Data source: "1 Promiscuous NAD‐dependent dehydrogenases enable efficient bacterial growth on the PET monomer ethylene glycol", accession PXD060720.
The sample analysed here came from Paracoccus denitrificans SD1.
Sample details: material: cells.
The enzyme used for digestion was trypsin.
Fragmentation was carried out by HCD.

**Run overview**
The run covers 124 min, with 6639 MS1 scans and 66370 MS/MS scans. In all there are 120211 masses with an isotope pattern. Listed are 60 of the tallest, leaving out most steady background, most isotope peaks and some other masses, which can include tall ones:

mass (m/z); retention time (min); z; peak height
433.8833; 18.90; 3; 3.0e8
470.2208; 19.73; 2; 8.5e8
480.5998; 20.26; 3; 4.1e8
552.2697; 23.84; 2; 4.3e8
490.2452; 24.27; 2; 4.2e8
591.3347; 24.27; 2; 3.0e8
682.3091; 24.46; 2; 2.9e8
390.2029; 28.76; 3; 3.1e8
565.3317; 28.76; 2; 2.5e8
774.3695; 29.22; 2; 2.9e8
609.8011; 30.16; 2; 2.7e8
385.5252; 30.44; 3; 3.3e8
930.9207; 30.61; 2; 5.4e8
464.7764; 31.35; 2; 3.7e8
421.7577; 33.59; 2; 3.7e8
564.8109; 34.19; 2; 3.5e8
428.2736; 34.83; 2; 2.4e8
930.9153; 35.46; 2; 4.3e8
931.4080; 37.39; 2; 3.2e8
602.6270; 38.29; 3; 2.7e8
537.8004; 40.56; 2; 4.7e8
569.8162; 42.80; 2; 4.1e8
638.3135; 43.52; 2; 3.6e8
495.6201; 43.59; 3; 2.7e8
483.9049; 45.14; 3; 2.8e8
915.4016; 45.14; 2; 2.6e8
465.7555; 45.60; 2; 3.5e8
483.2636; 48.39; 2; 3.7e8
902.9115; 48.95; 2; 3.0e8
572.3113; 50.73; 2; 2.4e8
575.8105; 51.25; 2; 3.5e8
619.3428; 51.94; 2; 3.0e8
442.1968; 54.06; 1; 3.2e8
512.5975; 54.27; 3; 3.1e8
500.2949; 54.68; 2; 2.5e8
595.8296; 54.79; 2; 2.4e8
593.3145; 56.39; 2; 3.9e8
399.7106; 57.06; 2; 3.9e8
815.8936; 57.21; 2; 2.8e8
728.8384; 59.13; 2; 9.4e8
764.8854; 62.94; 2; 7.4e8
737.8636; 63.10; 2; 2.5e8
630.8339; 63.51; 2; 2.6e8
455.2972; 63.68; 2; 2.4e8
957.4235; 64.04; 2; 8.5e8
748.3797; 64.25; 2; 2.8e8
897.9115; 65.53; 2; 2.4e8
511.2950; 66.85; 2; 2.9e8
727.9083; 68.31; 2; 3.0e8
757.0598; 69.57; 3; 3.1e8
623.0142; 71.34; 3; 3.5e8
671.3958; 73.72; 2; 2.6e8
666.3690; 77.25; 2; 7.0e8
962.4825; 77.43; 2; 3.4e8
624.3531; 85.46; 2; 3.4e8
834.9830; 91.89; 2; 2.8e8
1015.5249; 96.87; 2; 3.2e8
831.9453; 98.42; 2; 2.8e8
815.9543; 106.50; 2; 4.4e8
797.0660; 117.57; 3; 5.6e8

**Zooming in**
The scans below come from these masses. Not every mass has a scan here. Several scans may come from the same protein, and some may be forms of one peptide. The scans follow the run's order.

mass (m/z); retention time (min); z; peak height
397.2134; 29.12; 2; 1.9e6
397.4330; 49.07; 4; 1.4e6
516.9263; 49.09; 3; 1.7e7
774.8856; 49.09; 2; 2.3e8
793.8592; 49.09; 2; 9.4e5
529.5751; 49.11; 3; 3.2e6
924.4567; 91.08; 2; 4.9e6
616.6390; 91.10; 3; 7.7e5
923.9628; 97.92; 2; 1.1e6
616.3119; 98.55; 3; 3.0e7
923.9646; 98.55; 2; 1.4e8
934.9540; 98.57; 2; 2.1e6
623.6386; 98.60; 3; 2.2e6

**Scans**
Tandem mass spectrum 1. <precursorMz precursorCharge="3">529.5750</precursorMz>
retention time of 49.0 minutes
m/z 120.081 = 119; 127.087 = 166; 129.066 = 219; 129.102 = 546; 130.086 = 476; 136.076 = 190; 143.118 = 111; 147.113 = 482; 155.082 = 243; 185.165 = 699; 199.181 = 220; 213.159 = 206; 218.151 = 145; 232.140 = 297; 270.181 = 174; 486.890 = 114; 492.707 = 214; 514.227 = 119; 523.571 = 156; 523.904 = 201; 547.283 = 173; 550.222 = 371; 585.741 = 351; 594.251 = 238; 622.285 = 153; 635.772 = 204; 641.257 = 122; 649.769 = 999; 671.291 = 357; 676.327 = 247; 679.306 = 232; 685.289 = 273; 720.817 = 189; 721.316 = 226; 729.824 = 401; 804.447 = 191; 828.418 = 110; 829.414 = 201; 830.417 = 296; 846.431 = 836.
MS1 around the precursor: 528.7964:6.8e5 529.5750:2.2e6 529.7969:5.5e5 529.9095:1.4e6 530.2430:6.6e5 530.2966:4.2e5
Fragment assignments: 120.081 [F immonium]; 129.066 [b2]; 129.102 [y1-H2O]; 130.086 [y1-NH3]; 147.113 [y1]; 218.151 [y2]; 486.890 [y14³⁺]; 523.571 [precursor-H2O³⁺]; 523.904 [precursor-NH3³⁺]; 622.285 [y12²⁺]; 679.306 [y13²⁺]; 721.316 [y14-NH3²⁺]; 729.824 [y14²⁺]
First choice: GATNAVFGLDDAQAAK and a calcium ion in place of two protons (+37.947 Da), position not fixed by the fragments
ID confidence: 0.40

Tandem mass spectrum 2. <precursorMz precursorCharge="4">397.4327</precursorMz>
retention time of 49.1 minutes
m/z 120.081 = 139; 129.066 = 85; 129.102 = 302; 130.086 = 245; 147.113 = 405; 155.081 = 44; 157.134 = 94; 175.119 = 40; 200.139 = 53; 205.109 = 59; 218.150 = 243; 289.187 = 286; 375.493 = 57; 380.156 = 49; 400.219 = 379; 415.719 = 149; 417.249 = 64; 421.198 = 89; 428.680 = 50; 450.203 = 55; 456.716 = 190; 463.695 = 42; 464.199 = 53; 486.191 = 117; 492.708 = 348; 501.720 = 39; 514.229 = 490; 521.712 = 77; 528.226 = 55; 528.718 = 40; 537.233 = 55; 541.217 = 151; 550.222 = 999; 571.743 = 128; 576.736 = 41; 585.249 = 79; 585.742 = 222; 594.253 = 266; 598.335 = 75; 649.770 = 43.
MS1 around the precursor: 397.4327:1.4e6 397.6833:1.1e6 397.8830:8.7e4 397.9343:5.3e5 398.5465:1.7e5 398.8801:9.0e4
Fragment assignments: 120.081 [F immonium]; 129.066 [b2]; 129.102 [y1-H2O]; 130.086 [y1-NH3]; 147.113 [y1]; 200.139 [y2-H2O]; 218.150 [y2]; 289.187 [y3]; 400.219 [y4-NH3]; 417.249 [y4]; 463.695 [y9²⁺]; 528.226 [y10-H2O²⁺]; 528.718 [y10-NH3²⁺]; 537.233 [y10²⁺]
First choice: GATNAVFGLDDAQAAK with a calcium ion in place of two protons (+37.947 Da); the site is not settled
ID confidence: 0.40

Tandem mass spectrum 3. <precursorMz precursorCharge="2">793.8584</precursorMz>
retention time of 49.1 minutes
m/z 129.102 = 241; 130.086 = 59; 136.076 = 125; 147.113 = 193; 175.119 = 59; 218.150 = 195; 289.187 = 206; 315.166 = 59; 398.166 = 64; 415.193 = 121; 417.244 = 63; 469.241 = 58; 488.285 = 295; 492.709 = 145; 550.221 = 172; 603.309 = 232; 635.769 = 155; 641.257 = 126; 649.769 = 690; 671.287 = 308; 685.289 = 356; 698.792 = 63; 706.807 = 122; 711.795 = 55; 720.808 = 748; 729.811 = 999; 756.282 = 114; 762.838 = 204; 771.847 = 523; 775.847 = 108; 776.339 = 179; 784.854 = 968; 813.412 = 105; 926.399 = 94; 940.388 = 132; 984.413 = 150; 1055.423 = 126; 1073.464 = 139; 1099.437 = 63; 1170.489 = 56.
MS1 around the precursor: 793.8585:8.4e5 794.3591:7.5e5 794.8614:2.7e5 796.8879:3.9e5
Fragment assignments: 129.102 [y1-H2O]; 130.086 [y1-NH3]; 147.113 [y1]; 218.150 [y2]; 289.187 [y3]; 398.166 [b5-NH3]; 415.193 [b5]; 417.244 [y4]; 488.285 [y5]; 603.309 [y6]; 756.282 [y7]; 784.854 [precursor-H2O²⁺]; 984.413 [b10]; 1073.464 [y10]; 1099.437 [b11]
First choice: GATNAVFGLDDAQAAK + a calcium ion in place of two protons (+37.947 Da) (site open)
ID confidence: 0.90

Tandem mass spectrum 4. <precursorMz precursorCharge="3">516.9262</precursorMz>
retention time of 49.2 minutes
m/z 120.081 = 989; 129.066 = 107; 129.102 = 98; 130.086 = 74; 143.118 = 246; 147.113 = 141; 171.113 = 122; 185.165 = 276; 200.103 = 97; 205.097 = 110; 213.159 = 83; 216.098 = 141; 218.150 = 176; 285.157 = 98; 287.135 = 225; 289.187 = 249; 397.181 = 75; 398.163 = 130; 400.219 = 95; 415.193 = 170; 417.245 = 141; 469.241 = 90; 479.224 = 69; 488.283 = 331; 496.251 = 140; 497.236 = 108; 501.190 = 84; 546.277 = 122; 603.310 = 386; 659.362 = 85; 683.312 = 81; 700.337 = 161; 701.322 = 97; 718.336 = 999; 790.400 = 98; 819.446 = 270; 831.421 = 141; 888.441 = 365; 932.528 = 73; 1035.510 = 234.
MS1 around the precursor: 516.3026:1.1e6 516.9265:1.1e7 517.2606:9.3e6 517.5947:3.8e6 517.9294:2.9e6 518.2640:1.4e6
Against scan 3, this peptide measures about 37.95 Da lighter. Shared peaks include scan 3's b5, y1, y2, y3, y4, y5 and y6. Shifted by that mass: scan 3's y7 to 718.336, y10 to 1035.510.
Fragment assignments: 120.081 [F immonium]; 129.066 [b2]; 129.102 [y1-H2O]; 130.086 [y1-NH3]; 143.118 [AV-CO internal]; 147.113 [y1]; 171.113 [AV internal]; 200.103 [AQ internal]; 205.097 [FG internal]; 216.098 [TN internal]; 218.150 [y2]; 285.157 [NAV internal]; 287.135 [ATN internal]; 289.187 [y3]; 397.181 [b5-H2O]; 398.163 [b5-NH3]; 400.219 [y4-NH3]; 415.193 [b5]; 417.245 [y4]; 488.283 [y5]; 496.251 [b6-H2O]; 497.236 [b6-NH3]; 603.310 [y6]; 700.337 [b8-H2O]; 701.322 [b8-NH3]; 718.336 [y7]; 888.441 [y9]; 1035.510 [y10]
First choice: GATNAVFGLDDAQAAK
ID confidence: 0.99

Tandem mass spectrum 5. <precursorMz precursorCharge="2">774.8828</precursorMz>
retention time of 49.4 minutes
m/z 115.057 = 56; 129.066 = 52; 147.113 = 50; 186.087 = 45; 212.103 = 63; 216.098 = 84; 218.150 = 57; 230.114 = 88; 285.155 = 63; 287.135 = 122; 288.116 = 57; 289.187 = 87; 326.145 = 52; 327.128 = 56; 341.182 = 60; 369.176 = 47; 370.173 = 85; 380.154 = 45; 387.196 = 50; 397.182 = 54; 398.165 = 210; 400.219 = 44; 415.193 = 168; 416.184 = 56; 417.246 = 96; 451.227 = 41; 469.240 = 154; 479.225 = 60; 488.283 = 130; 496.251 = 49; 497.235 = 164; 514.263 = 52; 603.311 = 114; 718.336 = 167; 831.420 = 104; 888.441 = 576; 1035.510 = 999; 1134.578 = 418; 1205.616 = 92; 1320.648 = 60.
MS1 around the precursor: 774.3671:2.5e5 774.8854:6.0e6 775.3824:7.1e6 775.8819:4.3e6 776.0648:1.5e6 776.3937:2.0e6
The same neutral mass as scan 4, in a different charge state and at about the same time. Shared peaks include scan 4's y2, y3, y4, y5, y6, y7, y9 and y10.
Fragment assignments: 129.066 [b2]; 147.113 [y1]; 186.087 [NA internal]; 212.103 [b3-H2O]; 216.098 [TN internal]; 218.150 [y2]; 230.114 [b3]; 285.155 [NAV internal]; 287.135 [ATN internal]; 289.187 [y3]; 326.145 [b4-H2O]; 327.128 [b4-NH3]; 387.196 [a5]; 397.182 [b5-H2O]; 398.165 [b5-NH3]; 400.219 [y4-NH3]; 415.193 [b5]; 417.246 [y4]; 488.283 [y5]; 496.251 [b6-H2O]; 497.235 [b6-NH3]; 514.263 [b6]; 603.311 [y6]; 718.336 [y7]; 888.441 [y9]; 1035.510 [y10]; 1134.578 [y11]; 1205.616 [y12]
First choice: GATNAVFGLDDAQAAK
ID confidence: 0.99

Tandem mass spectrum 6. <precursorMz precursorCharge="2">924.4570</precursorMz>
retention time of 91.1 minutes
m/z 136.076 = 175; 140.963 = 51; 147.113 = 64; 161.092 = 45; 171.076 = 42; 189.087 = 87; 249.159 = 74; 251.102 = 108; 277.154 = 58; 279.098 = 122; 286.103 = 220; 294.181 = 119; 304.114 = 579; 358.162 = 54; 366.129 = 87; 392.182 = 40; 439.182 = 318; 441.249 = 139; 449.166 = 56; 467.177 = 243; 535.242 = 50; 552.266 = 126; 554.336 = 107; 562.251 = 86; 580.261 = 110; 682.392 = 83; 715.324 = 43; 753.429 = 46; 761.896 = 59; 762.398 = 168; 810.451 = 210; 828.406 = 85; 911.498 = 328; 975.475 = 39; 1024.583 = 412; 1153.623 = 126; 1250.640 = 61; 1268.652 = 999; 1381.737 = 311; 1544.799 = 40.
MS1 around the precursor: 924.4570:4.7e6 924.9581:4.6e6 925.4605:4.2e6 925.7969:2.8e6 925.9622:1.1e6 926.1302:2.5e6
Fragment assignments: 136.076 [Y immonium]; 147.113 [y1]; 161.092 [a2]; 171.076 [b2-H2O]; 189.087 [b2]; 251.102 [DY-CO internal]; 277.154 [y2-NH3]; 279.098 [DY internal]; 286.103 [b3-H2O]; 294.181 [y2]; 304.114 [b3]; 358.162 [LN[Deamidated]E internal]; 366.129 [SDY internal]; 392.182 [DYL internal]; 439.182 [a4]; 441.249 [y3]; 449.166 [b4-H2O]; 467.177 [b4]; 552.266 [a5]; 554.336 [y4]; 562.251 [b5-H2O]; 580.261 [b5]; 682.392 [y5]; 753.429 [y6]; 810.451 [y7]; 911.498 [y8]; 1024.583 [y9]; 1153.623 [y10]; 1250.640 [y11-H2O]; 1268.652 [y11]; 1381.737 [y12]; 1544.799 [y13]
First choice: TSDYLN[Deamidated]ELTGAQLFFK
ID confidence: 0.99

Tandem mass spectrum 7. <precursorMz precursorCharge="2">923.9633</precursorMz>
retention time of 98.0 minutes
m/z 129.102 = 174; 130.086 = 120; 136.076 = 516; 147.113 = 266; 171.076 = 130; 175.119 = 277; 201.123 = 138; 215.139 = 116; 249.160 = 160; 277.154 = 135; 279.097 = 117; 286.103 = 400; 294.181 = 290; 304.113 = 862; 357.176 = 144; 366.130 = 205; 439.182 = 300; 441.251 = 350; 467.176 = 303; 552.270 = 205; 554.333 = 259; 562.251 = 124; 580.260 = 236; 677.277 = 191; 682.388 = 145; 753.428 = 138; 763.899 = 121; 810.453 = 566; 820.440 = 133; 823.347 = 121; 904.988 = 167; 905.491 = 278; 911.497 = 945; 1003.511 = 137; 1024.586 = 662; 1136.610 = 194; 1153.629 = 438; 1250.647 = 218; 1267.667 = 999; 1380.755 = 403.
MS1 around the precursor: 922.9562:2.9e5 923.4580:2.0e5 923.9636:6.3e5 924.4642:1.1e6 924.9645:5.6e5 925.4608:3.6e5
Against scan 6, this peptide measures about 0.99 Da lighter. The peaks in common include scan 6's y3, y4, y5, y6, y7, y8, y9 and y10. Shifted by that mass: scan 6's y11 to 1267.667, y12 to 1380.755.
Fragment assignments: 129.102 [y1-H2O]; 130.086 [y1-NH3]; 136.076 [Y immonium]; 147.113 [y1]; 171.076 [b2-H2O]; 215.139 [LT internal]; 277.154 [y2-NH3]; 279.097 [DY internal]; 286.103 [b3-H2O]; 294.181 [y2]; 304.113 [b3]; 357.176 [LNE internal]; 366.130 [SDY internal]; 439.182 [a4]; 441.251 [y3]; 467.176 [b4]; 552.270 [a5]; 554.333 [y4]; 562.251 [b5-H2O]; 580.260 [b5]; 677.277 [b6-NH3]; 682.388 [y5]; 753.428 [y6]; 763.899 [y13-NH3²⁺]; 810.453 [y7]; 823.347 [b7]; 911.497 [y8]; 1024.586 [y9]; 1153.629 [y10]; 1250.647 [y11-NH3]; 1267.667 [y11]; 1380.755 [y12]
First choice: TSDYLNELTGAQLFFK
ID confidence: 0.99

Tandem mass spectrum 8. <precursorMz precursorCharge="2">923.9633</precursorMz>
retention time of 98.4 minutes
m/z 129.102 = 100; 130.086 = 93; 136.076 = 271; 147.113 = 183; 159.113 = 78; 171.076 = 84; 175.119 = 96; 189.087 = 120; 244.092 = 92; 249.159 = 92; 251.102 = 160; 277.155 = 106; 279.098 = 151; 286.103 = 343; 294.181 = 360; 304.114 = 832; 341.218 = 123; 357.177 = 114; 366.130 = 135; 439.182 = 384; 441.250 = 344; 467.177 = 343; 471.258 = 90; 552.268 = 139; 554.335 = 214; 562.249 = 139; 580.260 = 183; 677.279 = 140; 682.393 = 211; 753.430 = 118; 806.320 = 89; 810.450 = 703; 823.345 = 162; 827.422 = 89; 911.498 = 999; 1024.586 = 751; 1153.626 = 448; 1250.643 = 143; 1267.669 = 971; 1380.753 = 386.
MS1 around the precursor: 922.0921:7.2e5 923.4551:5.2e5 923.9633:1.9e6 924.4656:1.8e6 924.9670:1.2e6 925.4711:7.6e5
Same precursor as scan 7 and at about the same time. The peaks in common include that scan's y5, y6, y7, y8, y9, y10, y11 and y12.
Fragment assignments: 129.102 [y1-H2O]; 130.086 [y1-NH3]; 136.076 [Y immonium]; 147.113 [y1]; 171.076 [b2-H2O]; 189.087 [b2]; 244.092 [NE internal]; 251.102 [DY-CO internal]; 277.155 [y2-NH3]; 279.098 [DY internal]; 286.103 [b3-H2O]; 294.181 [y2]; 304.114 [b3]; 357.177 [LNE internal]; 366.130 [SDY internal]; 439.182 [a4]; 441.250 [y3]; 467.177 [b4]; 552.268 [a5]; 554.335 [y4]; 562.249 [b5-H2O]; 580.260 [b5]; 677.279 [b6-NH3]; 682.393 [y5]; 753.430 [y6]; 806.320 [b7-NH3]; 810.450 [y7]; 823.345 [b7]; 911.498 [y8]; 1024.586 [y9]; 1153.626 [y10]; 1250.643 [y11-NH3]; 1267.669 [y11]; 1380.753 [y12]
First choice: TSDYLNELTGAQLFFK
ID confidence: 0.99

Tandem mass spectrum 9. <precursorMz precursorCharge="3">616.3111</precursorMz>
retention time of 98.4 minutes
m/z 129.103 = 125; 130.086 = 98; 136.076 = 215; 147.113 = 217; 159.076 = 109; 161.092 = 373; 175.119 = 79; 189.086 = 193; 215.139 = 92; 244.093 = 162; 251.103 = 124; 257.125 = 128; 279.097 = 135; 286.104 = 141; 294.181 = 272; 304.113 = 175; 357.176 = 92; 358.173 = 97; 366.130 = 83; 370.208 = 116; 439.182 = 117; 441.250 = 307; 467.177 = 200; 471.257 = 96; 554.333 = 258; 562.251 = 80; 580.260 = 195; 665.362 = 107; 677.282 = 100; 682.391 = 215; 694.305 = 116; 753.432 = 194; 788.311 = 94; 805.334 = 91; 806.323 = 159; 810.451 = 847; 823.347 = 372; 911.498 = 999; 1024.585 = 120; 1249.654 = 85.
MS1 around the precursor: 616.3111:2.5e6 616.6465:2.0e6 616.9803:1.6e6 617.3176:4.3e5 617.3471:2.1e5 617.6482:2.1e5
The same neutral mass as scan 7, at another charge and at about the same time. The peaks in common include that scan's y2, y3, y4, y5, y6, y7, y8 and y9.
Fragment assignments: 129.103 [y1-H2O]; 130.086 [y1-NH3]; 136.076 [Y immonium]; 147.113 [y1]; 159.076 [TG internal]; 161.092 [a2]; 189.086 [b2]; 215.139 [LT internal]; 244.093 [NE internal]; 251.103 [DY-CO internal]; 257.125 [GAQ internal]; 279.097 [DY internal]; 286.104 [b3-H2O]; 294.181 [y2]; 304.113 [b3]; 357.176 [LNE internal]; 358.173 [TGAQ internal]; 366.130 [SDY internal]; 370.208 [GAQL internal]; 439.182 [a4]; 441.250 [y3]; 467.177 [b4]; 554.333 [y4]; 562.251 [b5-H2O]; 580.260 [b5]; 665.362 [y5-NH3]; 677.282 [b6-NH3]; 682.391 [y5]; 694.305 [b6]; 753.432 [y6]; 805.334 [b7-H2O]; 806.323 [b7-NH3]; 810.451 [y7]; 823.347 [b7]; 911.498 [y8]; 1024.585 [y9]; 1249.654 [y11-H2O]
First choice: TSDYLNELTGAQLFFK
ID confidence: 0.99

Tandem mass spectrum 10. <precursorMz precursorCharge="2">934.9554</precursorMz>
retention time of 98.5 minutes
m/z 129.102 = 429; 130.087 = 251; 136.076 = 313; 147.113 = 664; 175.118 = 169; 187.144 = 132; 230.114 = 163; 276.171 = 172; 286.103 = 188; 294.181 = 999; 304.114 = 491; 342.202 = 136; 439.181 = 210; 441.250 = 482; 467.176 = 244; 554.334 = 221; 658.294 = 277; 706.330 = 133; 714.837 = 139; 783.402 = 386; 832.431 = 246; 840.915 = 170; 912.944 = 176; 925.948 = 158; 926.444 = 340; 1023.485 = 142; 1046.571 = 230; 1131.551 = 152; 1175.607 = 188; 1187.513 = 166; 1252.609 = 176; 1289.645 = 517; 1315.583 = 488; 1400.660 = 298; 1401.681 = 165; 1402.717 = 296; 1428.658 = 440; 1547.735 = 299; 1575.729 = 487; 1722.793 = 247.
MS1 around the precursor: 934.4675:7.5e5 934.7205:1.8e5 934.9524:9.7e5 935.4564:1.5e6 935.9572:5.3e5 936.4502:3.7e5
Fragment assignments: nothing assigned
First choice: unassigned

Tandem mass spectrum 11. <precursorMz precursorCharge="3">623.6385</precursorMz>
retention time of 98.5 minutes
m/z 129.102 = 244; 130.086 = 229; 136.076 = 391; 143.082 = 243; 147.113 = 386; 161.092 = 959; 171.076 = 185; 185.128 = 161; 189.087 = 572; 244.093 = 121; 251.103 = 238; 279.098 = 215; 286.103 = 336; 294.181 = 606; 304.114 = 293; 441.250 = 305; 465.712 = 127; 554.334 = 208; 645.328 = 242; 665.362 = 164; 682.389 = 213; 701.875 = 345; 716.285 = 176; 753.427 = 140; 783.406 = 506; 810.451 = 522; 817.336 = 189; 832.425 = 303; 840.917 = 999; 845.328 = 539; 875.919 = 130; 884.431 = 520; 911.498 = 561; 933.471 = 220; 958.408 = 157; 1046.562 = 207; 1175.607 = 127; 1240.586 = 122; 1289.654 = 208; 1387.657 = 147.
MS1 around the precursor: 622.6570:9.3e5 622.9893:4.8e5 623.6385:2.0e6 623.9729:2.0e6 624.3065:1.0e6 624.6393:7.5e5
Against scan 7, the neutral mass is about 21.98 Da heavier. Recurring here: that scan's y1, y2, y3, y4, y5, y6, y7 and y8. Shifted by that mass: that scan's b7 to 845.328, y10 to 1175.607, y11 to 1289.654.
Fragment assignments: 129.102 [y1-H2O]; 130.086 [y1-NH3]; 136.076 [Y immonium]; 147.113 [y1]; 161.092 [a2]; 171.076 [b2-H2O]; 189.087 [b2]; 251.103 [DY-CO internal]; 279.098 [DY internal]; 286.103 [b3-H2O]; 294.181 [y2]; 304.114 [b3]; 441.250 [y3]; 554.334 [y4]; 645.328 [y11²⁺]; 665.362 [y5-NH3]; 682.389 [y5]; 701.875 [y12²⁺]; 753.427 [y6]; 783.406 [y13²⁺]; 810.451 [y7]; 817.336 [a7]; 840.917 [y14²⁺]; 845.328 [b7]; 875.919 [y15-NH3²⁺]; 884.431 [y15²⁺]; 911.498 [y8]; 958.408 [b8]; 1175.607 [y10]; 1289.654 [y11]
First choice: TSDYLNELTGAQLFFK with a sodium ion in place of a proton (+21.982 Da) (unlocalised)
ID confidence: 0.90

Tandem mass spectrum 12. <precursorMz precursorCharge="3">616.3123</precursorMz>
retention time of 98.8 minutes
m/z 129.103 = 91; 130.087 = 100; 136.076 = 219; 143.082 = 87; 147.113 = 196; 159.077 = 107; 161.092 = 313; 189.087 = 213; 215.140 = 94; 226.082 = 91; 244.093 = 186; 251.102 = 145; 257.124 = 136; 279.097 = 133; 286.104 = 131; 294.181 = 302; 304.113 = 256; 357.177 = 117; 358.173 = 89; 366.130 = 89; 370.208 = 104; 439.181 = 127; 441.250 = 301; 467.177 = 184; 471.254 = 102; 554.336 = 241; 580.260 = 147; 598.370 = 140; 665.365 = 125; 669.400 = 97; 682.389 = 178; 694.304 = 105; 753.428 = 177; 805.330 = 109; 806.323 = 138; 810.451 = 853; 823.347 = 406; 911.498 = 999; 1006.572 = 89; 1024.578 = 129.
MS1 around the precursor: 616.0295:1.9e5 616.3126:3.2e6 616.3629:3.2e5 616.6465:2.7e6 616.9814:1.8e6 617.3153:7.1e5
The same neutral mass as scan 7, at another charge. Shared peaks include scan 7's y2, y3, y4, y5, y6, y7, y8 and y9.
Fragment assignments: 129.103 [y1-H2O]; 130.087 [y1-NH3]; 136.076 [Y immonium]; 147.113 [y1]; 159.077 [TG internal]; 161.092 [a2]; 189.087 [b2]; 215.140 [LT internal]; 226.082 [NE-H2O internal]; 244.093 [NE internal]; 251.102 [DY-CO internal]; 257.124 [GAQ internal]; 279.097 [DY internal]; 286.104 [b3-H2O]; 294.181 [y2]; 304.113 [b3]; 357.177 [LNE internal]; 358.173 [TGAQ internal]; 366.130 [SDY internal]; 370.208 [GAQL internal]; 439.181 [a4]; 441.250 [y3]; 467.177 [b4]; 554.336 [y4]; 580.260 [b5]; 665.365 [y5-NH3]; 682.389 [y5]; 694.304 [b6]; 753.428 [y6]; 805.330 [b7-H2O]; 806.323 [b7-NH3]; 810.451 [y7]; 823.347 [b7]; 911.498 [y8]; 1006.572 [y9-H2O]; 1024.578 [y9]
First choice: TSDYLNELTGAQLFFK
ID confidence: 0.99

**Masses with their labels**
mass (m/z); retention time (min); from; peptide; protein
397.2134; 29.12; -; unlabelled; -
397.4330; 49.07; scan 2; GATNAVFGLDDAQAAK + a calcium ion in place of two protons (+37.947 Da) (site open) (only a guess); bhcB, if the peptide is right
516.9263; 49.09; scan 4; GATNAVFGLDDAQAAK; bhcB
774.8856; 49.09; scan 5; GATNAVFGLDDAQAAK; bhcB
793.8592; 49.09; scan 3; GATNAVFGLDDAQAAK + a calcium ion in place of two protons (+37.947 Da) (site open); bhcB
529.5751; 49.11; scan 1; GATNAVFGLDDAQAAK with a calcium ion in place of two protons (+37.947 Da) (unlocalised) (only a guess); bhcB, if the peptide is right
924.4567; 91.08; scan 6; TSDYLN[Deamidated]ELTGAQLFFK; bhcB
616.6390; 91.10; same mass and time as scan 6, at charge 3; TSDYLN[Deamidated]ELTGAQLFFK; bhcB
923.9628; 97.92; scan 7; TSDYLNELTGAQLFFK; bhcB
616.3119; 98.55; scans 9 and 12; TSDYLNELTGAQLFFK; bhcB
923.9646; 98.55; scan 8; TSDYLNELTGAQLFFK; bhcB
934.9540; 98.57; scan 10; unlabelled; -
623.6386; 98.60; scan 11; TSDYLNELTGAQLFFK with a sodium ion in place of a proton (+21.982 Da) (unlocalised); bhcB

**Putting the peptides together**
- Scans 3, 4, 5, 6, 7, 8, 9, 11 and 12: 2 peptides of beta-hydroxyaspartate dehydratase (bhcB, A1B8Z2). These scans cover residues 27-42 and 56-71 of its 315 residues. Scans 1 and 2 may belong here too.